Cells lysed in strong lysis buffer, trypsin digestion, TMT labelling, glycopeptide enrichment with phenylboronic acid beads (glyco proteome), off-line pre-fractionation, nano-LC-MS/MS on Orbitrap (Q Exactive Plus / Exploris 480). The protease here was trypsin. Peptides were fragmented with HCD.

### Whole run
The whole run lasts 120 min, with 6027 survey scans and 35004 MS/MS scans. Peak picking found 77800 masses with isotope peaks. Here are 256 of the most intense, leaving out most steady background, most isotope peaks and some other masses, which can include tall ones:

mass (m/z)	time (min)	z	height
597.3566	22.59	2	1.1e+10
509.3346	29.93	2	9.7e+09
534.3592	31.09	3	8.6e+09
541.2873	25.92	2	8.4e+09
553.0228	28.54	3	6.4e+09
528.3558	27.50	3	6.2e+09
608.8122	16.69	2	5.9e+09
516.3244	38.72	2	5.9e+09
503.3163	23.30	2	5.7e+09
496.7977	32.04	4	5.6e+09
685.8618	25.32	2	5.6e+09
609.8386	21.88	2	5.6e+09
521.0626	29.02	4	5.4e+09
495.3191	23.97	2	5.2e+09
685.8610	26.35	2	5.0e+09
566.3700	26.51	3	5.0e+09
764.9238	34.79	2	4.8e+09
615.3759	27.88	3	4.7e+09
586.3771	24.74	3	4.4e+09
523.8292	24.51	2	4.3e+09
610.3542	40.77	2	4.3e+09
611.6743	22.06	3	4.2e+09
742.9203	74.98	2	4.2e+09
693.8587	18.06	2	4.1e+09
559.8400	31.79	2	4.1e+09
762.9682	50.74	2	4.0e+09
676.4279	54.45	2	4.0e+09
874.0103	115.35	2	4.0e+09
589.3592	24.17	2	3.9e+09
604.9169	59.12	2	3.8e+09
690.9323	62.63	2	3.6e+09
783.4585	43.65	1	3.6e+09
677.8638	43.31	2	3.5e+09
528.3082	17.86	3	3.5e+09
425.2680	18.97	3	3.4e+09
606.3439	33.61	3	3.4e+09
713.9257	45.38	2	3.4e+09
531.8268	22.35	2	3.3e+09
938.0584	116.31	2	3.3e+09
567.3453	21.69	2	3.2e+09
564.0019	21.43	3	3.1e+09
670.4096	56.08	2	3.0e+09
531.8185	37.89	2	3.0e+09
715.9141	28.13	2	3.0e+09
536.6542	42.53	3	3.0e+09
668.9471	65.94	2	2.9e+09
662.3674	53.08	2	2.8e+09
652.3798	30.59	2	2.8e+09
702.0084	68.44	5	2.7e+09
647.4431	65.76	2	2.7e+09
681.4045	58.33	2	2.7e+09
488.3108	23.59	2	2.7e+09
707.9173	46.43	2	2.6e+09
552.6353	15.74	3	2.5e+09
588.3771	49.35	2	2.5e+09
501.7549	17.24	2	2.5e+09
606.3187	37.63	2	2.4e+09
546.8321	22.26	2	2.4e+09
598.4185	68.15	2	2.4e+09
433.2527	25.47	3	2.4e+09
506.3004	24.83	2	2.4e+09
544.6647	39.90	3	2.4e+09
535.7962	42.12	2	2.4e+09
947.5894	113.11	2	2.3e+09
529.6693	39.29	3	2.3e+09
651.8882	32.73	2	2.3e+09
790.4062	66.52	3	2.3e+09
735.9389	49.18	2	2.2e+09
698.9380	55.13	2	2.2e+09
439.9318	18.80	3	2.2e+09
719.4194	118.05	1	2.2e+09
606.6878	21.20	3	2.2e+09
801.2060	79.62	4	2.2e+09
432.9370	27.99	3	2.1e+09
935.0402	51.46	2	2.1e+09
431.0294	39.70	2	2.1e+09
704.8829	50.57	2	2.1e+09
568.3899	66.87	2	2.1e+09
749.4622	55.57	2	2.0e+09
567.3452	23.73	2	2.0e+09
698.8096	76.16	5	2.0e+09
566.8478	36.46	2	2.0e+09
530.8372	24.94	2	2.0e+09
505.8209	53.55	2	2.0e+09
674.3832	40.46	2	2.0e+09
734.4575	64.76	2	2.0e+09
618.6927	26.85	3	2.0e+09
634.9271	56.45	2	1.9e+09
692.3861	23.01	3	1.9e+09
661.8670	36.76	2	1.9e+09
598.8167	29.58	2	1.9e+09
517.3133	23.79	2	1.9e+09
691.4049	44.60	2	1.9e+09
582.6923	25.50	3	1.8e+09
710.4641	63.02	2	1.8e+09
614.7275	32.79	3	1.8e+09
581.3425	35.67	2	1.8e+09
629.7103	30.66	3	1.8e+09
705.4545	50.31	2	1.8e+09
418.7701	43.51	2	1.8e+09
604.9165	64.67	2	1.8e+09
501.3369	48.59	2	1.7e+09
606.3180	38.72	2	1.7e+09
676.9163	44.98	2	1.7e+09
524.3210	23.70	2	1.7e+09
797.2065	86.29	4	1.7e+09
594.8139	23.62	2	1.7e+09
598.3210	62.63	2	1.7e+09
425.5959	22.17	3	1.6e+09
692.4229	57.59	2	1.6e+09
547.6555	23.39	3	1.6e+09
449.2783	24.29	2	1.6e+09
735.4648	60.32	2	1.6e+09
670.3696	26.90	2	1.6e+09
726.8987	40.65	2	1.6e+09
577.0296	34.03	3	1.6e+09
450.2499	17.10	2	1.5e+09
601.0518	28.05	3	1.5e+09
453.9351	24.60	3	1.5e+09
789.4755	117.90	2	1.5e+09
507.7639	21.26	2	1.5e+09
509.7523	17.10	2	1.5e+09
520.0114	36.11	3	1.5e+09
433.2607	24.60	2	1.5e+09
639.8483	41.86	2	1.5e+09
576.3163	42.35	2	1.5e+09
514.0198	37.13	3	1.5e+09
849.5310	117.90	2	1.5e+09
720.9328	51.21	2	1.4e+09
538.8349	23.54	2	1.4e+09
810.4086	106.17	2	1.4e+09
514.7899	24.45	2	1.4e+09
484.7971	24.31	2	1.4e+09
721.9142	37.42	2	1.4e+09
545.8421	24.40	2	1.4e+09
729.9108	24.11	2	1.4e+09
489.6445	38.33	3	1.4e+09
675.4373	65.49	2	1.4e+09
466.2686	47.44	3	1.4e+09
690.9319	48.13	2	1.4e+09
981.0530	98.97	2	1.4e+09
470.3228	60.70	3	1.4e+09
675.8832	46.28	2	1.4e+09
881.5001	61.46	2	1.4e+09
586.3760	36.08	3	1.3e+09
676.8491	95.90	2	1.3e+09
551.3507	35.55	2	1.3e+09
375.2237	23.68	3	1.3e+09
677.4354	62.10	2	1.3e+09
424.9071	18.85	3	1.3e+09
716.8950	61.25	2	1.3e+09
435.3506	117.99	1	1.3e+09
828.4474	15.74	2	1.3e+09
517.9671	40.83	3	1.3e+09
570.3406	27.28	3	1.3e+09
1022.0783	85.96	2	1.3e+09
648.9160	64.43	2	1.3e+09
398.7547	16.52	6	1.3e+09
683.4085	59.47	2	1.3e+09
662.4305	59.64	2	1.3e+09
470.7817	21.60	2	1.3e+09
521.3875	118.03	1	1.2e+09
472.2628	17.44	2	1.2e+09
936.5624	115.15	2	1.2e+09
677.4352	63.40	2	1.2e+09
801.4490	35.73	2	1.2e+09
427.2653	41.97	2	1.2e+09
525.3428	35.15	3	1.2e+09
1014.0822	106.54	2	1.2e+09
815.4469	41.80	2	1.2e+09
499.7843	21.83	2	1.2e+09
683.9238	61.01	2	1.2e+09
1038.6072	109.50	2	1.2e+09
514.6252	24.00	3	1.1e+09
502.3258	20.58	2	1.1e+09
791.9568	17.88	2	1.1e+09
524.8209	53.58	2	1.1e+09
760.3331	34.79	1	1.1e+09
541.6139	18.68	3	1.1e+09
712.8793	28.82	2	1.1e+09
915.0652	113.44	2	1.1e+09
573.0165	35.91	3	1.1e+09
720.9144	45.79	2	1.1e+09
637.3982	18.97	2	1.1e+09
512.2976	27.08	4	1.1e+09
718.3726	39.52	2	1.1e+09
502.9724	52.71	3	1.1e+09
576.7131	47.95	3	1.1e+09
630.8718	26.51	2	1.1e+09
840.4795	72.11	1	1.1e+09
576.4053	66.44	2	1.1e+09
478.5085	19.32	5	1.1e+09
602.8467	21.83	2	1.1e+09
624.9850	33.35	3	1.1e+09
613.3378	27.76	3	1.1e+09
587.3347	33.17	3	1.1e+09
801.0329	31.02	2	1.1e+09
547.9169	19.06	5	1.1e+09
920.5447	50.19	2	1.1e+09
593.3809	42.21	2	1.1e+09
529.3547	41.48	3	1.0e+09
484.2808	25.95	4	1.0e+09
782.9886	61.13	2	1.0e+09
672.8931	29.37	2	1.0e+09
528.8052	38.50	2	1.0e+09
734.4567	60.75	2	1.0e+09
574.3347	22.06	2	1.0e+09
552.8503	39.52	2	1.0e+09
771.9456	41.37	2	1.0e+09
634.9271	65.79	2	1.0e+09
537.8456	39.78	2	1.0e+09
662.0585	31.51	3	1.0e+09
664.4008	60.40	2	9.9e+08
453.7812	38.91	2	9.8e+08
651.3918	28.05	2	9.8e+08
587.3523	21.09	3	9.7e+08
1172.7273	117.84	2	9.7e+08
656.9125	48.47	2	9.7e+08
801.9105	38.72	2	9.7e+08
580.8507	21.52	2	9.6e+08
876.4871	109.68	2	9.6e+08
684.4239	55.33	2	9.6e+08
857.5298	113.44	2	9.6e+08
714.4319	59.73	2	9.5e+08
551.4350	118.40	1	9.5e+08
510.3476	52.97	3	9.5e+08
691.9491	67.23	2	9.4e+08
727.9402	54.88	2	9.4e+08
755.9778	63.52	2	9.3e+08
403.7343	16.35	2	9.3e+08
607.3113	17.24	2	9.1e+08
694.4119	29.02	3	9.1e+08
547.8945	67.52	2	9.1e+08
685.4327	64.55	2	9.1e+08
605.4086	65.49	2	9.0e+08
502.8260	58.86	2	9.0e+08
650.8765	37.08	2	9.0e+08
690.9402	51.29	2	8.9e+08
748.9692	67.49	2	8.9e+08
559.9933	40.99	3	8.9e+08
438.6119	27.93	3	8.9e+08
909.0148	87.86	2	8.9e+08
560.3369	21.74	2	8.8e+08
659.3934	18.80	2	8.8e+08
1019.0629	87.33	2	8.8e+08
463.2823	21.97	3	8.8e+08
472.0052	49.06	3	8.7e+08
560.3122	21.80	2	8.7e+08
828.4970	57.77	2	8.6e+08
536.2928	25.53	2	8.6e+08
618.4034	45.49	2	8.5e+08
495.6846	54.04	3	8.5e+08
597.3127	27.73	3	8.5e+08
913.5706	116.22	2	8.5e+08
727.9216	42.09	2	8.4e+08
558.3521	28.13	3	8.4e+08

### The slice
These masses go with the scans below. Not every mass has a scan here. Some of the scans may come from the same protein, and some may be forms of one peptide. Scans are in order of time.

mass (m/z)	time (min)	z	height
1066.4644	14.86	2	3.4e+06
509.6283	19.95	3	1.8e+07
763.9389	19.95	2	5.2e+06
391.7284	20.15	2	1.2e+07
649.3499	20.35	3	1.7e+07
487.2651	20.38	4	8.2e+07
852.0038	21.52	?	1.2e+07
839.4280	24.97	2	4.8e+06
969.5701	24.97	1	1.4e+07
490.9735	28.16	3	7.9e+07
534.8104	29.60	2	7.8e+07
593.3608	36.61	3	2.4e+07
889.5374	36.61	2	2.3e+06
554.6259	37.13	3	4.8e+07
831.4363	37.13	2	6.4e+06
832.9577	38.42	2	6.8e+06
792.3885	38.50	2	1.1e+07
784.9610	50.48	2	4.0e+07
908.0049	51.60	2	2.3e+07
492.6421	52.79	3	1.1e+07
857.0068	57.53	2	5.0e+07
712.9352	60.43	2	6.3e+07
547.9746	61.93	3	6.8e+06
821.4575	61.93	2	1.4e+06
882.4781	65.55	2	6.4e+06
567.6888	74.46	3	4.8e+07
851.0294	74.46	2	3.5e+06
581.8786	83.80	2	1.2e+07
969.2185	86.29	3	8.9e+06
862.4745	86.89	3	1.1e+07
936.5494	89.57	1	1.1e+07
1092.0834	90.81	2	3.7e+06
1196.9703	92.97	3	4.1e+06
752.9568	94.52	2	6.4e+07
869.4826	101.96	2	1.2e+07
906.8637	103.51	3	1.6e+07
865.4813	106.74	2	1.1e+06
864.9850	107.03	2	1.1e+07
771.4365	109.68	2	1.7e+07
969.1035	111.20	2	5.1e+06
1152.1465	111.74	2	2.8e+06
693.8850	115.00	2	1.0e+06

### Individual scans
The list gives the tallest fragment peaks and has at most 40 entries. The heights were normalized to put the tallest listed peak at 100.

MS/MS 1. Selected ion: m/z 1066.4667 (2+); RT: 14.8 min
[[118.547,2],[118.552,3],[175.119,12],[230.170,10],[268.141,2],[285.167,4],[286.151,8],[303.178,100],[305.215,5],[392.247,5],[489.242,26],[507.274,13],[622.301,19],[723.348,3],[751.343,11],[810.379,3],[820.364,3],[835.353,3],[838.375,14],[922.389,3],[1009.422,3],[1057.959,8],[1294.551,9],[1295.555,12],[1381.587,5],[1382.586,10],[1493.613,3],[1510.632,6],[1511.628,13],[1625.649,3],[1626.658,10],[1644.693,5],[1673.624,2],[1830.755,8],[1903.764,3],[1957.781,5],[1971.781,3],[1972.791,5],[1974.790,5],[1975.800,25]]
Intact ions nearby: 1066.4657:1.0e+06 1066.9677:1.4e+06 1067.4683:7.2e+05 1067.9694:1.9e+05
Annotated peaks: 175.119 [y1], 303.178 [y2], 489.242 [y4], 835.353 [y8], 922.389 [y9], 1009.422 [y10], 1294.551 [y13], 1381.587 [y14], 1510.632 [y15], 1625.649 [y16], 392.247 [b1], 507.274 [b2], 622.301 [b3], 751.343 [b4], 838.375 [b5], 285.167 [y2-H2O], 286.151 [y2-NH3], 1493.613 [y15-NH3], 820.364 [b5-H2O], 723.348 [a4], 810.379 [a5], 1057.959 [precursor-NH3^2], 305.215 [whole tag], 1295.555 [y13 isotope]
Candidate peptides:
#1 [TMTpro]-SDDESPSTSSGSSDADQR: confident

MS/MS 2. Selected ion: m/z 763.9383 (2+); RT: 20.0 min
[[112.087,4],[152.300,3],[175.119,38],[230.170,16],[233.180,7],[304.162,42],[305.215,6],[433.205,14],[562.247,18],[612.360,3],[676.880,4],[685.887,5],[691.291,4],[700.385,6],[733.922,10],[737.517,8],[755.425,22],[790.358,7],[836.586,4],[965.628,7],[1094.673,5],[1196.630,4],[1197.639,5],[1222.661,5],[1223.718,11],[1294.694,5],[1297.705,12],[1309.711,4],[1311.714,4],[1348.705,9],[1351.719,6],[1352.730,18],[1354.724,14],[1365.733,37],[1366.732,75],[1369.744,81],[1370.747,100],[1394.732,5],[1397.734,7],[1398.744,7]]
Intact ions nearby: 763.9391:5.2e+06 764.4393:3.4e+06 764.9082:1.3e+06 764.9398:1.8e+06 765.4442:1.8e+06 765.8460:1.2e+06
Annotated peaks: 175.119 [y1], 304.162 [y2], 433.205 [y3], 562.247 [y4], 691.291 [y5], 790.358 [y6], 737.517 [b1], 836.586 [b2], 965.628 [b3], 1094.673 [b4], 1223.718 [b5], 612.360 [b5^2], 676.880 [b6^2], 755.425 [precursor-NH3^2], 112.087 [immonium R-NH3], 305.215 [whole tag]
Candidate peptides:
#1 [TMTpro]-K[TMTpro]VEEEER: confident

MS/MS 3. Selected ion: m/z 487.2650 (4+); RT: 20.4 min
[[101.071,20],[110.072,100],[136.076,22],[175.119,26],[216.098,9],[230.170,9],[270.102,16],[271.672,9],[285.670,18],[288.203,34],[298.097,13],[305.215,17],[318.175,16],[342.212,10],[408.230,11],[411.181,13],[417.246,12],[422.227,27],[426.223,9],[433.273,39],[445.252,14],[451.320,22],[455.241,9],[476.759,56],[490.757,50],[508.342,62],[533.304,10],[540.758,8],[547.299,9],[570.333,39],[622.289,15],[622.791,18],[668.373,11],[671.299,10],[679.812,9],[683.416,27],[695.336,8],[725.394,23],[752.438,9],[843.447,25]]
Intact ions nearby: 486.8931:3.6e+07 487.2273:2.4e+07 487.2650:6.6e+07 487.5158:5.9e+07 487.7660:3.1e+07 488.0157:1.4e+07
Annotated peaks: 451.320 [y1], 508.342 [y2], 668.373 [y3], 725.394 [y4], 433.273 [b1], 570.333 [b2], 285.670 [b2^2], 683.416 [b3], 342.212 [b3^2], 843.447 [b4], 422.227 [b4^2], 490.757 [b5^2], 547.299 [b6^2], 270.102 [internal C[Carbamidomethyl]H-CO], 298.097 [internal C[Carbamidomethyl]H], 411.181 [internal HIC[Carbamidomethyl]], 101.071 [immonium Q], 110.072 [immonium H], 305.215 [whole tag]
Candidate peptides:
#1 [TMTpro]-QHIC[Carbamidomethyl]HIQGC[Carbamidomethyl]GK[TMTpro]: confident

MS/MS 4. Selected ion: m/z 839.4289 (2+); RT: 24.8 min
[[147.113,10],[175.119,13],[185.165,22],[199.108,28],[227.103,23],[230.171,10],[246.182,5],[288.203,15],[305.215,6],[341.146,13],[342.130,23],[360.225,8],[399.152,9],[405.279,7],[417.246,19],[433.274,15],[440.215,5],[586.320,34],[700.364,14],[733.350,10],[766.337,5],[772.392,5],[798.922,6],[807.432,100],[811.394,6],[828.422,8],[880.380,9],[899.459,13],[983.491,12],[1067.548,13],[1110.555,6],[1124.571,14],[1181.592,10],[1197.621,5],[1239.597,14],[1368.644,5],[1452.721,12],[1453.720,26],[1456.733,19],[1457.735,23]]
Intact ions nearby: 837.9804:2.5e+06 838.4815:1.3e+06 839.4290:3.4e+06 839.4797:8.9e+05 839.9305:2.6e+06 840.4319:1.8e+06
Annotated peaks: 175.119 [y1], 288.203 [y2], 417.246 [y3], 433.274 [b1], 1110.555 [y10-CH4SO], 1181.592 [y11-CH4SO], 1197.621 [b9-CH4SO], 405.279 [a1], 807.432 [precursor-CH4SO^2], 305.215 [whole tag]
Candidate peptides:
#1 [TMTpro]-QATM[Oxidation]LGSHDELR: probable

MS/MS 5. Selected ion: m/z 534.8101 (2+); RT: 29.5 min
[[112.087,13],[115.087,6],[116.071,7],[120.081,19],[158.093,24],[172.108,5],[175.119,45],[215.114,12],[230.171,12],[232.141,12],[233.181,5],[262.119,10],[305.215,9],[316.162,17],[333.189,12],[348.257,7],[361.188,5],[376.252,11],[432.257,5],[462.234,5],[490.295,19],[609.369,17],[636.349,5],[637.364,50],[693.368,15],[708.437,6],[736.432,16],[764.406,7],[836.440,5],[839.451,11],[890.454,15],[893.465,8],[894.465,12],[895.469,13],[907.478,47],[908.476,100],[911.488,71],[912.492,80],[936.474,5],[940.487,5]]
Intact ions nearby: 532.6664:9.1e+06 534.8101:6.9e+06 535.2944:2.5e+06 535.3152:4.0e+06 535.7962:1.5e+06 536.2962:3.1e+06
Annotated peaks: 175.119 [y1], 232.141 [y2], 333.189 [y3], 432.257 [y4], 636.349 [y6], 693.368 [y7], 376.252 [b1], 490.295 [b3], 637.364 [b4], 736.432 [b5], 158.093 [y1-NH3], 215.114 [y2-NH3], 316.162 [y3-NH3], 348.257 [a1], 609.369 [a4], 708.437 [a5], 262.119 [internal GGF], 361.188 [internal GGFV], 112.087 [immonium R-NH3], 120.081 [immonium F], 305.215 [whole tag]
Candidate peptides:
#1 [TMTpro]-AGGFVTGR: confident

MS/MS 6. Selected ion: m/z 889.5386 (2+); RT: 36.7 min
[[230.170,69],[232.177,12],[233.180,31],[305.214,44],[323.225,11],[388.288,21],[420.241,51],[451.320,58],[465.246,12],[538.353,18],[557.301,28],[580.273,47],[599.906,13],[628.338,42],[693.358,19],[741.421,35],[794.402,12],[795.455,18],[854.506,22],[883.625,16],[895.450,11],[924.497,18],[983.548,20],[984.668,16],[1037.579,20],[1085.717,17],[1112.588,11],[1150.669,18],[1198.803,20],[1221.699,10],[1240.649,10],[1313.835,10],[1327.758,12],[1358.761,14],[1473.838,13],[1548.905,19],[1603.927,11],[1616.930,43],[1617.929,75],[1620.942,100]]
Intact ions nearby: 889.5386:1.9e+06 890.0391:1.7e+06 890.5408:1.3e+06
Annotated peaks: 451.320 [y1], 883.625 [y2], 984.668 [y3], 1085.717 [y4], 1198.803 [y5], 599.906 [y5^2], 1313.835 [y6], 465.246 [b1], 580.273 [b2], 693.358 [b3], 794.402 [b4], 895.450 [b5], 1327.758 [b6], 305.214 [whole tag]
Candidate peptides:
#1 [TMTpro]-C[Carbamidomethyl]DLTTK[TMTpro]K[TMTpro]: confident

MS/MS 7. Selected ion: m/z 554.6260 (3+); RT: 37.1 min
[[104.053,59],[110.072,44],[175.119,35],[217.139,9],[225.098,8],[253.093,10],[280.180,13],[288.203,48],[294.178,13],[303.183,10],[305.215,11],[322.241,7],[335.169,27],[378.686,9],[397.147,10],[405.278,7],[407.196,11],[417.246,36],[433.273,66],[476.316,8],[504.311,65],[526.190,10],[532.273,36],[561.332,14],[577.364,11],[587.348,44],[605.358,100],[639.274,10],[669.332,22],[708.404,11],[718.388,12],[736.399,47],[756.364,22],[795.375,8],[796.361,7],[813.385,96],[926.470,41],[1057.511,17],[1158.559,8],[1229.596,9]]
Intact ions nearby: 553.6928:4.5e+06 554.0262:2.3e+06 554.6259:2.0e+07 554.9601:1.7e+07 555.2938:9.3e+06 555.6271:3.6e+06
Compared with scan 4, this peptide measures about 15.99 Da lighter. The peaks in common include that scan's b1, y1, y2 and y3.
Annotated peaks: 175.119 [y1], 288.203 [y2], 417.246 [y3], 532.273 [y4], 669.332 [y5], 335.169 [y5^2], 756.364 [y6], 378.686 [y6^2], 813.385 [y7], 407.196 [y7^2], 926.470 [y8], 1057.511 [y9], 1158.559 [y10], 1229.596 [y11], 433.273 [b1], 504.311 [b2], 605.358 [b3], 736.399 [b4], 795.375 [y7-H2O], 796.361 [y7-NH3], 587.348 [b3-H2O], 718.388 [b4-H2O], 405.278 [a1], 476.316 [a2], 577.364 [a3], 708.404 [a4], 225.098 [internal SH], 253.093 [internal HD], 397.147 [internal GSHD], 104.053 [immonium M], 110.072 [immonium H], 305.215 [whole tag]
Candidate peptides:
#1 [TMTpro]-QATMLGSHDELR: confident

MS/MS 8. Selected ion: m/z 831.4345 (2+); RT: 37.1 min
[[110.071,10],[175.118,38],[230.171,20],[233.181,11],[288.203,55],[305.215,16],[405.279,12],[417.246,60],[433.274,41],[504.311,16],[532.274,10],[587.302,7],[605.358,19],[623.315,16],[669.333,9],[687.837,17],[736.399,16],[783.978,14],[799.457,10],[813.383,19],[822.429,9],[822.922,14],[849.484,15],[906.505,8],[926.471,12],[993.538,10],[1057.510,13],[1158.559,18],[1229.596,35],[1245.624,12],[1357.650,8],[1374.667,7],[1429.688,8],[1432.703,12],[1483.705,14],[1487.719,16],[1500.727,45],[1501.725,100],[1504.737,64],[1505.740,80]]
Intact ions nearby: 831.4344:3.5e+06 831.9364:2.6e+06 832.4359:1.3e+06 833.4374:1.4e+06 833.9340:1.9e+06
Same neutral mass as scan 7, at another charge and at about the same time. Shared peaks include that scan's y3, y4, y5, y7, y8, y9, y10 and y11.
Annotated peaks: 175.118 [y1], 288.203 [y2], 417.246 [y3], 532.274 [y4], 669.333 [y5], 813.383 [y7], 926.471 [y8], 1057.510 [y9], 1158.559 [y10], 1229.596 [y11], 433.274 [b1], 504.311 [b2], 605.358 [b3], 736.399 [b4], 849.484 [b5], 906.505 [b6], 993.538 [b7], 1245.624 [b9], 623.315 [b9^2], 1374.667 [b10], 687.837 [b10^2], 1357.650 [b10-NH3], 405.279 [a1], 822.429 [precursor-H2O^2], 822.922 [precursor-NH3^2], 110.071 [immonium H], 305.215 [whole tag]
Candidate peptides:
#1 [TMTpro]-QATMLGSHDELR: confident

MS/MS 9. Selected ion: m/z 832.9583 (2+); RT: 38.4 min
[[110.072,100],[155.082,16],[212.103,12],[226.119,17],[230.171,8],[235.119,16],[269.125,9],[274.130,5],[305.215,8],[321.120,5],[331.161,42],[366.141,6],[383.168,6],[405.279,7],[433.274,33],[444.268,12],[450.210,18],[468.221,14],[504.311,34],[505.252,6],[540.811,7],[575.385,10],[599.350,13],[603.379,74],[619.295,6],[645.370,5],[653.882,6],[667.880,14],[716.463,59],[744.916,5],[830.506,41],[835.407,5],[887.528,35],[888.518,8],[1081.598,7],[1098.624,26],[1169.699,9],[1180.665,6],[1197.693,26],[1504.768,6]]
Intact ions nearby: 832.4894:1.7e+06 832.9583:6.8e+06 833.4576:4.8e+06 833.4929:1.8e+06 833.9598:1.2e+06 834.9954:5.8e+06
Annotated peaks: 331.161 [y4], 468.221 [y5], 835.407 [y9], 433.274 [b1], 504.311 [b2], 603.379 [b3], 716.463 [b4], 830.506 [b5], 887.528 [b6], 1098.624 [b8], 1197.693 [b9], 667.880 [b10^2], 744.916 [b12^2], 450.210 [y5-H2O], 1081.598 [b8-NH3], 1180.665 [b9-NH3], 405.279 [a1], 575.385 [a3], 1169.699 [a9], 155.082 [internal GP], 212.103 [internal PN], 226.119 [internal PGA], 235.119 [internal HP], 269.125 [internal NGP], 383.168 [internal NGPN], 110.072 [immonium H], 305.215 [whole tag]
Candidate peptides:
#1 [TMTpro]-QAVINGPNVHPGAS: confident

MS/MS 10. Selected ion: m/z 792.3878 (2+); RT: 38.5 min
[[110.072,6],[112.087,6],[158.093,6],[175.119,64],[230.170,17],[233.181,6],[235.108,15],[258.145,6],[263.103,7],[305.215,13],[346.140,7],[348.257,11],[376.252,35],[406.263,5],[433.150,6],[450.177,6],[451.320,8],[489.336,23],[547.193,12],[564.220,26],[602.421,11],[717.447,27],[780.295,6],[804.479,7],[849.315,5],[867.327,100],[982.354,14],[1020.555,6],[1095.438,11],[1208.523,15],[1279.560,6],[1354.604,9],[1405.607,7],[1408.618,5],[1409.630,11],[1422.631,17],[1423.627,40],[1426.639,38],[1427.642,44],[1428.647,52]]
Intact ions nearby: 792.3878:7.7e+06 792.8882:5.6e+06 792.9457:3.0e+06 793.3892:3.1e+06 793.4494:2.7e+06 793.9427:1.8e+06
Annotated peaks: 175.119 [y1], 450.177 [y3], 564.220 [y4], 780.295 [y6], 867.327 [y7], 982.354 [y8], 1095.438 [y9], 1208.523 [y10], 376.252 [b1], 489.336 [b2], 602.421 [b3], 717.447 [b4], 804.479 [b5], 1020.555 [b7], 158.093 [y1-NH3], 433.150 [y3-NH3], 547.193 [y4-NH3], 849.315 [y7-H2O], 348.257 [a1], 112.087 [immonium R-NH3], 305.215 [whole tag]
Candidate peptides:
#1 [TMTpro]-ALLDSSENC[Carbamidomethyl]DR: confident

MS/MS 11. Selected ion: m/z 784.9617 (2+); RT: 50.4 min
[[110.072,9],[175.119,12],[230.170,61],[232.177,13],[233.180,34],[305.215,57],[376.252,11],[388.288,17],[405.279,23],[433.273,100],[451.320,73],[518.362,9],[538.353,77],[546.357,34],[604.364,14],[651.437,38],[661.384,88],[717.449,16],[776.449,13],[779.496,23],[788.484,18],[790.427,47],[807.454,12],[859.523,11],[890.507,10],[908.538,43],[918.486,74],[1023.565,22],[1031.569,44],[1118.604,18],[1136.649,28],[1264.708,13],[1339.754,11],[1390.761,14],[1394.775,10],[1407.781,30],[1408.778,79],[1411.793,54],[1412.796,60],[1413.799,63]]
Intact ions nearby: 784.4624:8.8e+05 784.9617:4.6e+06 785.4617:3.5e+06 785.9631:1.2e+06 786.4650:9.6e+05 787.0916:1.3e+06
Annotated peaks: 451.320 [y1], 538.353 [y2], 651.437 [y3], 779.496 [y4], 908.538 [y5], 1023.565 [y6], 1136.649 [y7], 433.273 [b1], 546.357 [b2], 661.384 [b3], 790.427 [b4], 918.486 [b5], 1031.569 [b6], 1118.604 [b7], 405.279 [a1], 518.362 [a2], 776.449 [precursor-NH3^2], 305.215 [whole tag]
Candidate peptides:
#1 [TMTpro]-QLDEQLSK[TMTpro]: confident

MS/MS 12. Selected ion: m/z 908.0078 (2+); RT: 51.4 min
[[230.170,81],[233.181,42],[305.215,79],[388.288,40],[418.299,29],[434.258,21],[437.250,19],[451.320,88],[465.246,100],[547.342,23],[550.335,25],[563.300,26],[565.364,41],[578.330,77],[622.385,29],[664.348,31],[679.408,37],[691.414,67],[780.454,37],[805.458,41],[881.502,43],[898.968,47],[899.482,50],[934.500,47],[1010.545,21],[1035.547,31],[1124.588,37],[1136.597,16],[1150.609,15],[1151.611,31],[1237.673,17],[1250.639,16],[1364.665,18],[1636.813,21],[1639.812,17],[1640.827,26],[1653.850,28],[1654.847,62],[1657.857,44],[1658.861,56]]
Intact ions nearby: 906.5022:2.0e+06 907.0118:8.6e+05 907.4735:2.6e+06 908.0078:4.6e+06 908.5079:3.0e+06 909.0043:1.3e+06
Annotated peaks: 451.320 [y1], 565.364 [y2], 679.408 [y3], 780.454 [y4], 881.502 [y5], 1010.545 [y6], 1124.588 [y7], 1237.673 [y8], 465.246 [b1], 578.330 [b2], 691.414 [b3], 805.458 [b4], 934.500 [b5], 1035.547 [b6], 1136.597 [b7], 1250.639 [b8], 437.250 [a1], 550.335 [a2], 899.482 [precursor-NH3^2], 305.215 [whole tag]
Candidate peptides:
#1 [TMTpro]-C[Carbamidomethyl]LLNETTNNK[TMTpro]: probable

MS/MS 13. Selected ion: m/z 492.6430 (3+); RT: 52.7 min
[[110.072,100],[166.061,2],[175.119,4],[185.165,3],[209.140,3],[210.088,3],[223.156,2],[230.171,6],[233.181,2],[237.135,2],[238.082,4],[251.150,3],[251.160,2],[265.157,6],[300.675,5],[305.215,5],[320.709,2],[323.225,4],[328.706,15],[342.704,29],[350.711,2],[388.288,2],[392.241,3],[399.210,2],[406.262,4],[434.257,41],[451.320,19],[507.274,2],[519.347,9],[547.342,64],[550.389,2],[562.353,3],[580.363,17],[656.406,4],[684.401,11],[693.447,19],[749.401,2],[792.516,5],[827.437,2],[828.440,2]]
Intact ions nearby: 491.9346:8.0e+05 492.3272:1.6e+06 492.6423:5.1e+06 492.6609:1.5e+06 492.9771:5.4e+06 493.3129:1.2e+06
Annotated peaks: 451.320 [y1], 580.363 [y2], 693.447 [y3], 792.516 [y4], 547.342 [b2], 684.401 [b3], 342.704 [b3^2], 392.241 [b4^2], 562.353 [y2-H2O], 519.347 [a2], 656.406 [a3], 209.140 [internal HV-CO], 237.135 [internal HV], 110.072 [immonium H], 305.215 [whole tag]
Candidate peptides:
#1 [TMTpro]-LEHVLEK[TMTpro]: confident

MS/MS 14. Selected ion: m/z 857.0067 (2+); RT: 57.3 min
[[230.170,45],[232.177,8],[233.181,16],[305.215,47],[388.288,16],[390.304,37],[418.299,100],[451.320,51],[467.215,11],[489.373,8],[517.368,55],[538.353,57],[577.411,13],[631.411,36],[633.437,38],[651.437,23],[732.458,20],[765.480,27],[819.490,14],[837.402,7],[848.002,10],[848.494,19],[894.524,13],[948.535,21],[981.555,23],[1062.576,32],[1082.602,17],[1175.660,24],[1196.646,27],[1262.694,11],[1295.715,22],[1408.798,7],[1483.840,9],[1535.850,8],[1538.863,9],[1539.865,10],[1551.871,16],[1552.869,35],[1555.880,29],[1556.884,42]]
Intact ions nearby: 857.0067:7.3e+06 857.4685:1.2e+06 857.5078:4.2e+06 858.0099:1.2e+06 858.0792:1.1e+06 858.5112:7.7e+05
Annotated peaks: 451.320 [y1], 538.353 [y2], 651.437 [y3], 765.480 [y4], 894.524 [y5], 981.555 [y6], 1082.602 [y7], 1196.646 [y8], 1295.715 [y9], 418.299 [b1], 517.368 [b2], 631.411 [b3], 732.458 [b4], 819.490 [b5], 948.535 [b6], 1062.576 [b7], 1175.660 [b8], 1262.694 [b9], 390.304 [a1], 489.373 [a2], 848.002 [precursor-H2O^2], 848.494 [precursor-NH3^2], 305.215 [whole tag]
Candidate peptides:
#1 [TMTpro]-LVNTSENLSK[TMTpro]: confident

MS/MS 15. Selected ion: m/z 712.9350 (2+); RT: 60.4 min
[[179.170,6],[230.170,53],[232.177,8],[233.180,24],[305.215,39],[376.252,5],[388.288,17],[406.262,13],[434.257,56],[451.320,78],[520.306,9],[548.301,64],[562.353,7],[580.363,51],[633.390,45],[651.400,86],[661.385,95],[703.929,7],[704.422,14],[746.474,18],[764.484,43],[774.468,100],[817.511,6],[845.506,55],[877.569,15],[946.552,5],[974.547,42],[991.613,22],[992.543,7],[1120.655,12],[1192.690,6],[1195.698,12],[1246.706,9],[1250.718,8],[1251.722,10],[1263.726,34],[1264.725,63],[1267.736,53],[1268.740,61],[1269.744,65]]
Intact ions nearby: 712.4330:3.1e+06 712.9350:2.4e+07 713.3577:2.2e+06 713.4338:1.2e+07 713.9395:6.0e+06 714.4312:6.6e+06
Annotated peaks: 451.320 [y1], 580.363 [y2], 651.400 [y3], 764.484 [y4], 877.569 [y5], 991.613 [y6], 434.257 [b1], 548.301 [b2], 661.385 [b3], 774.468 [b4], 845.506 [b5], 974.547 [b6], 562.353 [y2-H2O], 746.474 [y4-H2O], 406.262 [a1], 520.306 [a2], 633.390 [a3], 817.511 [a5], 946.552 [a6], 703.929 [precursor-H2O^2], 704.422 [precursor-NH3^2], 305.215 [whole tag]
Candidate peptides:
#1 [TMTpro]-ENLLAEK[TMTpro]: confident

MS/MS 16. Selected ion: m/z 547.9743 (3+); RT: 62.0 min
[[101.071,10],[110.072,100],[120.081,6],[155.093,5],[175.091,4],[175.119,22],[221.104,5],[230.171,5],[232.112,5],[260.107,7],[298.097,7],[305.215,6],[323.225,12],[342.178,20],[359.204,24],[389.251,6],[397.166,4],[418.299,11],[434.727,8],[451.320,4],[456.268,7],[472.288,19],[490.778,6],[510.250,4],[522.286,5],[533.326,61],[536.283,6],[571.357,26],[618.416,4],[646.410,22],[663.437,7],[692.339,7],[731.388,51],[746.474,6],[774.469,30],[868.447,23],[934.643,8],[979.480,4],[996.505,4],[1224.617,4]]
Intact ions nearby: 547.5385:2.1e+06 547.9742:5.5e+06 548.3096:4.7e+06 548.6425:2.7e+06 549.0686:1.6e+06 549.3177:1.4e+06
Annotated peaks: 175.119 [y1], 359.204 [y3], 472.288 [y4], 571.357 [y5], 731.388 [y6], 868.447 [y7], 434.727 [y7^2], 996.505 [y8], 1224.617 [y10], 418.299 [b1], 533.326 [b2], 646.410 [b3], 774.469 [b4], 456.268 [b5^2], 536.283 [b6^2], 342.178 [y3-NH3], 979.480 [y8-NH3], 618.416 [a3], 746.474 [a4], 232.112 [internal C[Carbamidomethyl]V-CO], 260.107 [internal C[Carbamidomethyl]V], 298.097 [internal HC[Carbamidomethyl]], 397.166 [internal HC[Carbamidomethyl]V], 510.250 [internal HC[Carbamidomethyl]VL], 101.071 [immonium Q], 110.072 [immonium H], 305.215 [whole tag]
Candidate peptides:
#1 [TMTpro]-LDLQHC[Carbamidomethyl]VLPSR: confident

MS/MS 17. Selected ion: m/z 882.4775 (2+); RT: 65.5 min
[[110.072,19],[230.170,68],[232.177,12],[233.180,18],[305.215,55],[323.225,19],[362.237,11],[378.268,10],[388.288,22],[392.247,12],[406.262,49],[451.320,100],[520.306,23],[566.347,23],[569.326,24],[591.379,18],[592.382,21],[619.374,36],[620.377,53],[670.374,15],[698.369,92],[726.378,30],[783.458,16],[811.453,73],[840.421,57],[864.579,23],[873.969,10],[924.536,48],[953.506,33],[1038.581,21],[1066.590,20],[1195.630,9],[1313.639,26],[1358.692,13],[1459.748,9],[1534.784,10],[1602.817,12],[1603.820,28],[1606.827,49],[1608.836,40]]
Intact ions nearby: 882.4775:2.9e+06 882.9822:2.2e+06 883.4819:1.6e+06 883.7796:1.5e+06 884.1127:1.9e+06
Annotated peaks: 451.320 [y1], 566.347 [y2], 726.378 [y3], 840.421 [y4], 953.506 [y5], 1066.590 [y6], 1195.630 [y7], 1358.692 [y8], 406.262 [b1], 569.326 [b2], 698.369 [b3], 811.453 [b4], 924.536 [b5], 1038.581 [b6], 1313.639 [b8], 378.268 [a1], 670.374 [a3], 783.458 [a4], 873.969 [precursor-NH3^2], 305.215 [whole tag]
Candidate peptides:
#1 [TMTpro]-TYELLNC[Carbamidomethyl]DK[TMTpro]: confident

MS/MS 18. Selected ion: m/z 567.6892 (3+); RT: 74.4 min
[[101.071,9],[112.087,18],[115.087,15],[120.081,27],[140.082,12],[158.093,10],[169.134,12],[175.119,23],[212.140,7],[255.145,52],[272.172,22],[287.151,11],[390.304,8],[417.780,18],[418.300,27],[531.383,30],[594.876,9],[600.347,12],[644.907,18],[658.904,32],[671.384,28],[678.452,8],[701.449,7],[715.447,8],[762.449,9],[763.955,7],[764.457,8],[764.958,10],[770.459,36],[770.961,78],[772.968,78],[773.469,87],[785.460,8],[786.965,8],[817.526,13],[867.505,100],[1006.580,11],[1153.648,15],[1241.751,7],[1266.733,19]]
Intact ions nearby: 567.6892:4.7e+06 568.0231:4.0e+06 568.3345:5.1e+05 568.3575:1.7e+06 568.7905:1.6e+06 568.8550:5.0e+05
Annotated peaks: 175.119 [y1], 272.172 [y2], 600.347 [y5], 671.384 [y6], 770.459 [y7], 867.505 [y8], 418.300 [b1], 531.383 [b2], 678.452 [b3], 417.780 [b4^2], 594.876 [b8^2], 658.904 [b9^2], 715.447 [b10^2], 158.093 [y1-NH3], 255.145 [y2-NH3], 1006.580 [y9-NH3], 1153.648 [y10-NH3], 1266.733 [y11-NH3], 817.526 [b4-NH3], 390.304 [a1], 101.071 [immonium Q], 112.087 [immonium R-NH3], 120.081 [immonium F]
Candidate peptides:
#1 [TMTpro]-ILFRPVASQLPR: confident

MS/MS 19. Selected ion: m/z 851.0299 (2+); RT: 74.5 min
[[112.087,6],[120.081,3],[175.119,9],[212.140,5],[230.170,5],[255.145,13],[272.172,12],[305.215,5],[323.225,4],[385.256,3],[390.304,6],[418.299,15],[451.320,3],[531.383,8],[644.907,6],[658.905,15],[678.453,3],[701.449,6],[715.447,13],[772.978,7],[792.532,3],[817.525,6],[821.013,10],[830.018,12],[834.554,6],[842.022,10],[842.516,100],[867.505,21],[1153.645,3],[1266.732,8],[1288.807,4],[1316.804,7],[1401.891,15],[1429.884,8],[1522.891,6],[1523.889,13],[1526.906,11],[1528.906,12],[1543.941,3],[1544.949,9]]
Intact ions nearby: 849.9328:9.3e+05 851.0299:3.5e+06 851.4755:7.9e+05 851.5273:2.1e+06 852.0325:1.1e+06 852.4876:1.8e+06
The same neutral mass as scan 18, in a different charge state and at about the same time. Recurring here: that scan's b1, b2, b3, b9^2, b10^2, y1, y2 and y8.
Annotated peaks: 175.119 [y1], 272.172 [y2], 385.256 [y3], 867.505 [y8], 418.299 [b1], 531.383 [b2], 678.453 [b3], 834.554 [b4], 1316.804 [b9], 658.905 [b9^2], 1429.884 [b10], 715.447 [b10^2], 255.145 [y2-NH3], 1153.645 [y10-NH3], 1266.732 [y11-NH3], 817.525 [b4-NH3], 390.304 [a1], 1288.807 [a9], 1401.891 [a10], 842.022 [precursor-H2O^2], 842.516 [precursor-NH3^2], 112.087 [immonium R-NH3], 120.081 [immonium F], 305.215 [whole tag]
Candidate peptides:
#1 [TMTpro]-ILFRPVASQLPR: confident

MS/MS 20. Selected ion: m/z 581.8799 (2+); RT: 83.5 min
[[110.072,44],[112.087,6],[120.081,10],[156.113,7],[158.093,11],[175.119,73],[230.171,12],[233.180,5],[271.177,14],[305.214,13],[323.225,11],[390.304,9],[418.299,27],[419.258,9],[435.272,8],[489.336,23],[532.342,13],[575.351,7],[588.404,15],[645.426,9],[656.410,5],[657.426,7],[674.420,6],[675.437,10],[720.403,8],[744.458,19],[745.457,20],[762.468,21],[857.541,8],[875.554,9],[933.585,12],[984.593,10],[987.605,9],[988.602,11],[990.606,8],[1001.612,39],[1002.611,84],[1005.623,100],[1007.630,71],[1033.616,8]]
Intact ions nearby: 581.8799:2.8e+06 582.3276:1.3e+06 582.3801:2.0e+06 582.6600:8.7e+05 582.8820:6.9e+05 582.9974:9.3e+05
Annotated peaks: 175.119 [y1], 575.351 [y5], 674.420 [y6], 745.457 [y7], 418.299 [b1], 489.336 [b2], 588.404 [b3], 675.437 [b4], 762.468 [b5], 875.554 [b6], 158.093 [y1-NH3], 271.177 [y2-NH3], 656.410 [y6-H2O], 657.426 [b4-H2O], 744.458 [b5-H2O], 857.541 [b6-H2O], 390.304 [a1], 112.087 [immonium R-NH3], 305.214 [whole tag]
Candidate peptides:
#1 [TMTpro]-LAVSSLLR: confident

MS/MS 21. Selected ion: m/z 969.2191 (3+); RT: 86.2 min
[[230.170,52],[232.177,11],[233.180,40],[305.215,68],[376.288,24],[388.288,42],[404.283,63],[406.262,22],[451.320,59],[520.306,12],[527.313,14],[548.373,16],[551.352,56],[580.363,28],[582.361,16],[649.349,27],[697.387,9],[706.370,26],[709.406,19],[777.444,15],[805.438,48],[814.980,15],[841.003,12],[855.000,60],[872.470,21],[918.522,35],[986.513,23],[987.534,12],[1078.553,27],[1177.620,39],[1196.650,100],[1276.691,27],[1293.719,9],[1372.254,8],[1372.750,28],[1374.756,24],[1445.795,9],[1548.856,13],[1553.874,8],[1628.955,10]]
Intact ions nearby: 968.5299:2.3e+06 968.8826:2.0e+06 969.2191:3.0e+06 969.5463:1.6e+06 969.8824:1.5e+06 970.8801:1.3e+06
Annotated peaks: 451.320 [y1], 580.363 [y2], 709.406 [y3], 872.470 [y4], 986.513 [y5], 1196.650 [y7], 1628.955 [y8], 814.980 [y8^2], 406.262 [b1], 520.306 [b2], 649.349 [b3], 706.370 [b4], 805.438 [b5], 918.522 [b6], 1078.553 [b7], 1177.620 [b8], 1276.691 [b9], 855.000 [b10^2], 777.444 [a5], 305.215 [whole tag]
Candidate peptides:
#1 [TMTpro]-TNEGVLC[Carbamidomethyl]VVK[TMTpro]PLNYEEK[TMTpro] as its M+1 isotope: confident

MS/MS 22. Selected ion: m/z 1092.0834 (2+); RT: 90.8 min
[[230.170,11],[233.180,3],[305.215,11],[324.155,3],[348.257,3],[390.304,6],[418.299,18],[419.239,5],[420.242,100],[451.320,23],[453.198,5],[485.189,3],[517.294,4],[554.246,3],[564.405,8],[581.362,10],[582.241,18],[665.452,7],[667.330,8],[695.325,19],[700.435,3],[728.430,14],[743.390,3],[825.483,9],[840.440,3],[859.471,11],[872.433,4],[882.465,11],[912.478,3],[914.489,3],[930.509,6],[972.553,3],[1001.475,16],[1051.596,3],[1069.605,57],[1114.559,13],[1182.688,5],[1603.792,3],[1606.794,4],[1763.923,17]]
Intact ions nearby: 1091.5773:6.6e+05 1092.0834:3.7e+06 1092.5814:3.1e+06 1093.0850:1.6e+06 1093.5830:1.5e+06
Annotated peaks: 451.320 [y1], 564.405 [y2], 665.452 [y3], 825.483 [y4], 972.553 [y5], 1069.605 [y6], 1182.688 [y7], 1763.923 [y12], 882.465 [y12^2], 420.242 [b1], 517.294 [b2], 743.390 [b4], 872.433 [b5], 1001.475 [b6], 1114.559 [b7], 1051.596 [y6-H2O], 324.155 [internal PPE], 453.198 [internal PPEE], 485.189 [internal PEEE], 582.241 [internal PPEEE], 695.325 [internal PPEEEI], 305.215 [whole tag]
Candidate peptides:
#1 [TMTpro]-DPPEEEIPFC[Carbamidomethyl]TLK[TMTpro]: confident

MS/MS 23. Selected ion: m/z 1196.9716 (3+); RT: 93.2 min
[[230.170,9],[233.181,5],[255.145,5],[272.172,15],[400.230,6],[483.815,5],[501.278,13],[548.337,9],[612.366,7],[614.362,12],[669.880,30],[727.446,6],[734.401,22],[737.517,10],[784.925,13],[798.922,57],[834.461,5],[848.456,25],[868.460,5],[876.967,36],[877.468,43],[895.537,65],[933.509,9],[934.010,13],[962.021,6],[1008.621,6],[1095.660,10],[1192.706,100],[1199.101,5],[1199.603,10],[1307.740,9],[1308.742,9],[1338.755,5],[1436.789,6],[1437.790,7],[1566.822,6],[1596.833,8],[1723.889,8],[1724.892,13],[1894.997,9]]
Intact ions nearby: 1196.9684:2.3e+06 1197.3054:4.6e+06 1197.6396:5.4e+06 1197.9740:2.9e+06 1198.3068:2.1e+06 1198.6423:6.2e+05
Annotated peaks: 272.172 [y2], 400.230 [y3], 501.278 [y4], 614.362 [y5], 727.446 [y6], 895.537 [y8], 1008.621 [y9], 1192.706 [y11], 1307.740 [y12], 1723.889 [y16], 737.517 [b1], 483.815 [b3^2], 1095.660 [b4], 548.337 [b4^2], 612.366 [b5^2], 1338.755 [b6], 669.880 [b6^2], 734.401 [b7^2], 1596.833 [b8], 798.922 [b8^2], 848.456 [b9^2], 876.967 [b10^2], 933.509 [b11^2], 962.021 [b12^2], 1199.101 [b16^2], 255.145 [y2-NH3], 868.460 [b10-NH3^2], 877.468 [b10^2 isotope], 934.010 [b11^2 isotope], 1199.603 [b16^2 isotope], 1308.742 [y12 isotope], 1724.892 [y16 isotope]
Candidate peptides:
#1 [TMTpro]-K[TMTpro]TQEQDEEVGLGTEEDPSLPALLTQPR: confident

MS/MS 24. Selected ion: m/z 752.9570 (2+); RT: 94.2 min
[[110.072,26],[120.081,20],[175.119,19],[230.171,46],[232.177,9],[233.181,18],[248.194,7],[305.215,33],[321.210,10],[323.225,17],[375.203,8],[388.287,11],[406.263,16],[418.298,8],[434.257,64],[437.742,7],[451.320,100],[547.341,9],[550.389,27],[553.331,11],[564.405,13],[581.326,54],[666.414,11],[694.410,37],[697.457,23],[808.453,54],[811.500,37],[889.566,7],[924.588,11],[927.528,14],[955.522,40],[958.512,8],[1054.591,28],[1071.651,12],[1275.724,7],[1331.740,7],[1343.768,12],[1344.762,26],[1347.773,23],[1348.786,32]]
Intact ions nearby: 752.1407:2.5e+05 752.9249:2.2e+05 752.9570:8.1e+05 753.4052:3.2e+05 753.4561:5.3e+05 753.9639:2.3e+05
Annotated peaks: 451.320 [y1], 550.389 [y2], 697.457 [y3], 811.500 [y4], 924.588 [y5], 1071.651 [y6], 434.257 [b1], 581.326 [b2], 694.410 [b3], 808.453 [b4], 955.522 [b5], 1054.591 [b6], 406.263 [a1], 553.331 [a2], 666.414 [a3], 927.528 [a5], 375.203 [internal FIN], 120.081 [immonium F], 305.215 [whole tag]
Candidate peptides:
#1 [TMTpro]-EFINFVK[TMTpro]: confident

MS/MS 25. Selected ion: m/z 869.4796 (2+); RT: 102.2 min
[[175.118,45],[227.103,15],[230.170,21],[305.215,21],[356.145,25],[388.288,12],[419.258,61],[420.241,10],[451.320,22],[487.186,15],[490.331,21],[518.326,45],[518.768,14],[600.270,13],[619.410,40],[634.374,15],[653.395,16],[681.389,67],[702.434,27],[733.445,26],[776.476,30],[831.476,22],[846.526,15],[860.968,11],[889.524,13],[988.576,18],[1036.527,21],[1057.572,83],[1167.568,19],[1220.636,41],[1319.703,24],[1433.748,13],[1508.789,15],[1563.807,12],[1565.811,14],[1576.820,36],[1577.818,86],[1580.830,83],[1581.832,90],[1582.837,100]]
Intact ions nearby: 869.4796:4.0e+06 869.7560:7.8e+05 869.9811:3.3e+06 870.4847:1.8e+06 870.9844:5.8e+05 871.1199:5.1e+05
Annotated peaks: 175.118 [y1], 702.434 [y6], 831.476 [y7], 1057.572 [y9], 1220.636 [y10], 1319.703 [y11], 419.258 [b1], 518.326 [b2], 681.389 [b3], 1036.527 [b6], 1167.568 [b7], 490.331 [a2], 653.395 [a3], 860.968 [precursor-NH3^2], 227.103 [internal PE], 356.145 [internal PEE], 487.186 [internal PEEM], 600.270 [internal PEEMI], 305.215 [whole tag]
Candidate peptides:
#1 [TMTpro]-NVYPEEMIVALR: confident

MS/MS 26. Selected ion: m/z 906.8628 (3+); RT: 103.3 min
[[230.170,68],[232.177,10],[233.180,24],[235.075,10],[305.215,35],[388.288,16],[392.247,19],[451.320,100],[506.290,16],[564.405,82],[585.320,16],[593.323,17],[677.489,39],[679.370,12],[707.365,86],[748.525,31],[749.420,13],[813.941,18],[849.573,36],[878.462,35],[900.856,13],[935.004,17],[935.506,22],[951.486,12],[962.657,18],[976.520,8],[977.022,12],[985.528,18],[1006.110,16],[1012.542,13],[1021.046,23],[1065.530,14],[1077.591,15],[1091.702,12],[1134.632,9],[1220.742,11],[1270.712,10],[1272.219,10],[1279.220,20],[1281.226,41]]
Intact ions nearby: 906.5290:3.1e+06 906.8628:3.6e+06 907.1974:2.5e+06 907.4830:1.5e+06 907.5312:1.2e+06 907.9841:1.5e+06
Annotated peaks: 451.320 [y1], 564.405 [y2], 677.489 [y3], 748.525 [y4], 849.573 [y5], 962.657 [y6], 1091.702 [y7], 1220.742 [y8], 1006.110 [y12^2], 392.247 [b1], 506.290 [b2], 593.323 [b3], 707.365 [b4], 951.486 [b6], 1065.530 [b7], 749.420 [b8^2], 813.941 [b9^2], 878.462 [b10^2], 935.004 [b11^2], 985.528 [b12^2], 1021.046 [b13^2], 1077.591 [b14^2], 976.520 [b12-H2O^2], 977.022 [b12-NH3^2], 1012.542 [b13-NH3^2], 679.370 [a4], 900.856 [precursor-NH3^3], 305.215 [whole tag], 935.506 [b11^2 isotope]
Candidate peptides:
#1 [TMTpro]-SNSNPFNK[TMTpro]EELTAILK[TMTpro] as its M+1 isotope: confident

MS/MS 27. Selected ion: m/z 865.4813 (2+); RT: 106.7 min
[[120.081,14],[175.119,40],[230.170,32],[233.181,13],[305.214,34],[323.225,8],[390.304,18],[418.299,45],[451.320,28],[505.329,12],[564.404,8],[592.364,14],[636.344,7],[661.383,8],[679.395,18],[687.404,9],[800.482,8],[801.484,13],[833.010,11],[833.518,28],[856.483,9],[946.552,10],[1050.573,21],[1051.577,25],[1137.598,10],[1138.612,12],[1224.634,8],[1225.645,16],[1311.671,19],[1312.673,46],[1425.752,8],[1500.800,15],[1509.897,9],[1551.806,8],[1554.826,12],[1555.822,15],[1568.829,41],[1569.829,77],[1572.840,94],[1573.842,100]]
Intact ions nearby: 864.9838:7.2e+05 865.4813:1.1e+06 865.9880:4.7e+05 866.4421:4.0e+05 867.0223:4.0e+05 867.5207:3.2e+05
Annotated peaks: 175.119 [y1], 636.344 [y6], 1050.573 [y10], 1137.598 [y11], 1224.634 [y12], 1311.671 [y13], 418.299 [b1], 505.329 [b2], 592.364 [b3], 679.395 [b4], 946.552 [b7], 661.383 [b4-H2O], 390.304 [a1], 120.081 [immonium F], 305.214 [whole tag], 1051.577 [y10 isotope], 1225.645 [y12 isotope], 1312.673 [y13 isotope]
Candidate peptides:
#1 [TMTpro]-LSSSPGLFGAFSVR as its M+1 isotope: probable

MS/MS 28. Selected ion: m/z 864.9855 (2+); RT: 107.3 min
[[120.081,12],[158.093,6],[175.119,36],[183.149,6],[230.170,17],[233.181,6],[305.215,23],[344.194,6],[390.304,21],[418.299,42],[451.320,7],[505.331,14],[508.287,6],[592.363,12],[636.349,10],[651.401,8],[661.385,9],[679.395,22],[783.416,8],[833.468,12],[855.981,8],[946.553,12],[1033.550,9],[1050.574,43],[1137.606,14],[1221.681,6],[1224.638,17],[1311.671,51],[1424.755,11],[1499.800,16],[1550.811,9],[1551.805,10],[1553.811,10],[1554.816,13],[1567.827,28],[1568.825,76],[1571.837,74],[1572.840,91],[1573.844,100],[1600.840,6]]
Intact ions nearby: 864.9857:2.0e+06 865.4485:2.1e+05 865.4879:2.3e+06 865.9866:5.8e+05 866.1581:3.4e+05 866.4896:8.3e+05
Annotated peaks: 175.119 [y1], 508.287 [y4], 636.349 [y6], 783.416 [y7], 1050.574 [y10], 1137.606 [y11], 1224.638 [y12], 1311.671 [y13], 418.299 [b1], 505.331 [b2], 592.363 [b3], 679.395 [b4], 833.468 [b6], 946.553 [b7], 1221.681 [b10], 158.093 [y1-NH3], 344.194 [y3-NH3], 1033.550 [y10-NH3], 661.385 [b4-H2O], 390.304 [a1], 651.401 [a4], 855.981 [precursor-H2O^2], 120.081 [immonium F], 305.215 [whole tag]
Candidate peptides:
#1 [TMTpro]-LSSSPGLFGAFSVR: confident

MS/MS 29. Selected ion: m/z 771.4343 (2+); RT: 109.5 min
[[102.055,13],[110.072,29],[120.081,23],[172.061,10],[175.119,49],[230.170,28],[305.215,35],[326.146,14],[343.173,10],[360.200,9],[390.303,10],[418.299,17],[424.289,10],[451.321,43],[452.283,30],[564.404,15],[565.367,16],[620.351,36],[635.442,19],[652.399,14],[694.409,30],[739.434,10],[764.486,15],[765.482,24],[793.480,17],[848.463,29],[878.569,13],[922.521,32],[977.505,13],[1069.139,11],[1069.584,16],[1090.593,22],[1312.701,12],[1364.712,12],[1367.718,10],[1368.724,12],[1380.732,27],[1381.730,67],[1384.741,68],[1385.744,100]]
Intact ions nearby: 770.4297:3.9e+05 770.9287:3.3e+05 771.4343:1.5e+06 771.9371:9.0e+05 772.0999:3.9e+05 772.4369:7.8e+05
Annotated peaks: 175.119 [y1], 360.200 [y3], 620.351 [y5], 848.463 [y7], 977.505 [y8], 1090.593 [y9], 452.283 [b1], 565.367 [b2], 694.409 [b3], 793.480 [b4], 922.521 [b5], 1069.584 [b6], 343.173 [y3-NH3], 424.289 [a1], 765.482 [a4], 102.055 [immonium E], 120.081 [immonium F], 305.215 [whole tag]
Candidate peptides:
#1 [TMTpro]-FLEVEFLGQR: confident

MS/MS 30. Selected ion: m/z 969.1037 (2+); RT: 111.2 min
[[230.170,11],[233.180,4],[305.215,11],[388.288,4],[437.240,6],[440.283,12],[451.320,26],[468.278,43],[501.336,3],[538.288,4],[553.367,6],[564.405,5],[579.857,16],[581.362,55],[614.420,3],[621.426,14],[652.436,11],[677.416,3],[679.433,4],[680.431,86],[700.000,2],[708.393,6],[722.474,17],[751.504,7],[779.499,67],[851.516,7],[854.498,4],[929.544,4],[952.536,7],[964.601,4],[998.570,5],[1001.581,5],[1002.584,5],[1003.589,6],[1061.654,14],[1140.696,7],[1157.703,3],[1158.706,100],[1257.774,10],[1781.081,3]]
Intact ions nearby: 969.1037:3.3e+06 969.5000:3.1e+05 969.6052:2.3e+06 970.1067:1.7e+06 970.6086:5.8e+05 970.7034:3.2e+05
Annotated peaks: 451.320 [y1], 564.405 [y2], 621.426 [y3], 722.474 [y4], 851.516 [y5], 964.601 [y6], 1061.654 [y7], 1158.706 [y8], 579.857 [y8^2], 1257.774 [y9], 468.278 [b1], 581.362 [b2], 680.431 [b3], 779.499 [b4], 1140.696 [y8-H2O], 440.283 [a1], 553.367 [a2], 652.436 [a3], 751.504 [a4], 437.240 [internal PPLE], 538.288 [internal PPLET], 305.215 [whole tag]
Candidate peptides:
#1 [TMTpro]-YLVVPPLETGLK[TMTpro]: confident

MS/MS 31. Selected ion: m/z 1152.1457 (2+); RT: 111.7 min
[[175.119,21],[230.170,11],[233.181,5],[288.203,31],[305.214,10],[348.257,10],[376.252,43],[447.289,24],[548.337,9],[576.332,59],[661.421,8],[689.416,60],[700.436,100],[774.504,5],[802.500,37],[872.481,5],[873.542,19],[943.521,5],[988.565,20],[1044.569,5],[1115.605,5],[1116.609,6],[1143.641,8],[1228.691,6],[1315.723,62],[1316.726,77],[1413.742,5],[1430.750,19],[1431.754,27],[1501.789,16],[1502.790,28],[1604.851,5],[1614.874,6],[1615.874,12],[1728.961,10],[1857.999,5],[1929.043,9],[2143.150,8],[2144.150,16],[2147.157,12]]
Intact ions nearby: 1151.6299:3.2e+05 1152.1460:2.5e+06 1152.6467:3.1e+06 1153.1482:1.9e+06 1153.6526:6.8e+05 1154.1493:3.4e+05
Annotated peaks: 175.119 [y1], 288.203 [y2], 700.436 [y6], 872.481 [y8], 943.521 [y9], 1044.569 [y10], 1115.605 [y11], 1228.691 [y12], 1315.723 [y13], 1430.750 [y14], 1501.789 [y15], 1614.874 [y16], 376.252 [b1], 447.289 [b2], 576.332 [b3], 689.416 [b4], 802.500 [b5], 873.542 [b6], 988.565 [b7], 348.257 [a1], 548.337 [a3], 661.421 [a4], 774.504 [a5], 1143.641 [precursor-NH3^2], 305.214 [whole tag], 1116.609 [y11 isotope], 1316.726 [y13 isotope], 1431.754 [y14 isotope], 1502.790 [y15 isotope]
Candidate peptides:
#1 [TMTpro]-AAELIAN[Deamidated]SLATAGDGLIELR: confident

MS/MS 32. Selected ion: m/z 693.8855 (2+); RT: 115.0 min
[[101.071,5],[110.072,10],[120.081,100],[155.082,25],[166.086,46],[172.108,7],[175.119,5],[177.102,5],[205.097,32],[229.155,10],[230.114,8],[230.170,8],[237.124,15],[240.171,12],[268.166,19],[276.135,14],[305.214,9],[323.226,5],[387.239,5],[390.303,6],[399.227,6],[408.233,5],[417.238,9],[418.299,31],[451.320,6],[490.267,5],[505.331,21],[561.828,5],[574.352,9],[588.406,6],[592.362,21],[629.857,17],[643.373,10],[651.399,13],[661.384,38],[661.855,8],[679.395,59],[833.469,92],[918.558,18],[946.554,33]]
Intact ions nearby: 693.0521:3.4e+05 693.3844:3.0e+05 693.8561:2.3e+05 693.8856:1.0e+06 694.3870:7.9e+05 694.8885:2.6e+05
Compared with scan 28, the neutral mass is about 342.20 Da lighter. The peaks in common include scan 28's b1, b2, b3, b4, b6 and b7. Moved by the same mass: scan 28's y4 to 166.086 (y1 here).
Annotated peaks: 166.086 [y1], 237.124 [y2], 418.299 [b1], 505.331 [b2], 592.362 [b3], 679.395 [b4], 833.469 [b6], 946.554 [b7], 276.135 [y3-H2O], 574.352 [b3-H2O], 661.384 [b4-H2O], 390.303 [a1], 651.399 [a4], 918.558 [a7], 155.082 [internal PG], 177.102 [internal FG-CO], 205.097 [internal FG], 268.166 [internal PGL], 120.081 [immonium F], 305.214 [whole tag]
Candidate peptides:
#1 [TMTpro]-LSSSPGLFGAF: confident

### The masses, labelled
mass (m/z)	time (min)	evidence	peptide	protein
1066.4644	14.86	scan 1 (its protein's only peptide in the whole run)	[TMTpro]-SDDESPSTSSGSSDADQR	UBE2E3 (rests on one peptide)
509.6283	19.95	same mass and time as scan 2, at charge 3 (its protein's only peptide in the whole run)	[TMTpro]-K[TMTpro]VEEEER	CHD2 (or a close relative) (rests on one peptide)
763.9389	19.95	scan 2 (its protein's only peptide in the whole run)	[TMTpro]-K[TMTpro]VEEEER	CHD2 (or a close relative) (rests on one peptide)
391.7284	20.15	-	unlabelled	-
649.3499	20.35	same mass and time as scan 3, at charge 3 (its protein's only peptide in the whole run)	[TMTpro]-QHIC[Carbamidomethyl]HIQGC[Carbamidomethyl]GK[TMTpro]	SP1 (rests on one peptide)
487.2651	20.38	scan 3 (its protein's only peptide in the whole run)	[TMTpro]-QHIC[Carbamidomethyl]HIQGC[Carbamidomethyl]GK[TMTpro]	SP1 (rests on one peptide)
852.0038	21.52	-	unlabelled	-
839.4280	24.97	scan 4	[TMTpro]-QATM[Oxidation]LGSHDELR	POLR1A
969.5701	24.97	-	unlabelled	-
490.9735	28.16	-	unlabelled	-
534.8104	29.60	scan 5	[TMTpro]-AGGFVTGR	POLR1A
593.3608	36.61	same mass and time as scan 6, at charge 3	[TMTpro]-C[Carbamidomethyl]DLTTK[TMTpro]K[TMTpro]	RAB1A
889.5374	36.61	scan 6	[TMTpro]-C[Carbamidomethyl]DLTTK[TMTpro]K[TMTpro]	RAB1A
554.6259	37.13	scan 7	[TMTpro]-QATMLGSHDELR	POLR1A
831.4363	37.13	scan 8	[TMTpro]-QATMLGSHDELR	POLR1A
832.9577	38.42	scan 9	[TMTpro]-QAVINGPNVHPGAS	POLR1A
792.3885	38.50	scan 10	[TMTpro]-ALLDSSENC[Carbamidomethyl]DR	RPRD2
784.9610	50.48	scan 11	[TMTpro]-QLDEQLSK[TMTpro]	GOLGA3
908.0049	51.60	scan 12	[TMTpro]-C[Carbamidomethyl]LLNETTNNK[TMTpro]	POLR1A
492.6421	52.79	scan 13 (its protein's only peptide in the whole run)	[TMTpro]-LEHVLEK[TMTpro]	RIN1 (rests on one peptide)
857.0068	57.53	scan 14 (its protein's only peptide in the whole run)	[TMTpro]-LVNTSENLSK[TMTpro]	VTI1B (rests on one peptide)
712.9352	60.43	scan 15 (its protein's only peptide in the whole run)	[TMTpro]-ENLLAEK[TMTpro]	TUSC3 (rests on one peptide)
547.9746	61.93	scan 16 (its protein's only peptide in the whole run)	[TMTpro]-LDLQHC[Carbamidomethyl]VLPSR	FANCD2 (rests on one peptide)
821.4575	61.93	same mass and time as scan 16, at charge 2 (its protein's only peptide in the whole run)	[TMTpro]-LDLQHC[Carbamidomethyl]VLPSR	FANCD2 (rests on one peptide)
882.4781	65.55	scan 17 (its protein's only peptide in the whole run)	[TMTpro]-TYELLNC[Carbamidomethyl]DK[TMTpro]	EMG1 (rests on one peptide)
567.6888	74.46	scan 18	[TMTpro]-ILFRPVASQLPR	PHB1
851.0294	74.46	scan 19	[TMTpro]-ILFRPVASQLPR	PHB1
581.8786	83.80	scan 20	[TMTpro]-LAVSSLLR	MON2
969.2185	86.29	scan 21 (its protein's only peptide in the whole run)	[TMTpro]-TNEGVLC[Carbamidomethyl]VVK[TMTpro]PLNYEEK[TMTpro] as its M+1 isotope	DSC2 (rests on one peptide)
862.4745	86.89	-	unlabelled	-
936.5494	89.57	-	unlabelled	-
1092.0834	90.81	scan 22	[TMTpro]-DPPEEEIPFC[Carbamidomethyl]TLK[TMTpro]	UBA6
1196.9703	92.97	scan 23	[TMTpro]-K[TMTpro]TQEQDEEVGLGTEEDPSLPALLTQPR	POLR1A
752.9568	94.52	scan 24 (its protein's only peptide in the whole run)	[TMTpro]-EFINFVK[TMTpro]	NPC1 (rests on one peptide)
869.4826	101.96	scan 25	[TMTpro]-NVYPEEMIVALR	RPRD2
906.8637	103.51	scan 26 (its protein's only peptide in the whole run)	[TMTpro]-SNSNPFNK[TMTpro]EELTAILK[TMTpro] as its M+1 isotope	CHD2 (rests on one peptide)
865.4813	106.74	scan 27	[TMTpro]-LSSSPGLFGAFSVR as its M+1 isotope	RPRD2
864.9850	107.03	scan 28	[TMTpro]-LSSSPGLFGAFSVR	RPRD2
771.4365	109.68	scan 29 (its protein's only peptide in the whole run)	[TMTpro]-FLEVEFLGQR	SMARCA1 (rests on one peptide)
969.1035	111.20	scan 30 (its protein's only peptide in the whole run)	[TMTpro]-YLVVPPLETGLK[TMTpro]	FANCB (rests on one peptide)
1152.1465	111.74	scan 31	[TMTpro]-AAELIAN[Deamidated]SLATAGDGLIELR	PHB1
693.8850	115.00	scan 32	[TMTpro]-LSSSPGLFGAF	RPRD2

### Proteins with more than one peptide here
- Scans 2 and 26: 2 peptides of Chromodomain-helicase-DNA-binding protein 2 (CHD2, O14647). These scans cover residues 958-973 and 1054-1060 of its 1828 residues. 1 of the peptides could also come from a close relative.
- Scans 4, 5, 7, 8, 9, 12 and 23: 5 peptides of DNA-directed RNA polymerase I subunit RPA1 (POLR1A, O95602). These scans cover residues 482-495, 947-954, 1458-1484, 1562-1571 and 1683-1694 of its 1720 residues.
- Scans 10, 25, 27, 28 and 32: 4 peptides of Regulation of nuclear pre-mRNA domain-containing protein 2 (RPRD2, Q5VT52). These scans cover residues 131-142 and 895-919 of its 1461 residues.
- Scans 18, 19 and 31: 2 peptides of Prohibitin 1 (PHB1, P35232). These scans cover residues 94-105 and 220-239 of its 272 residues.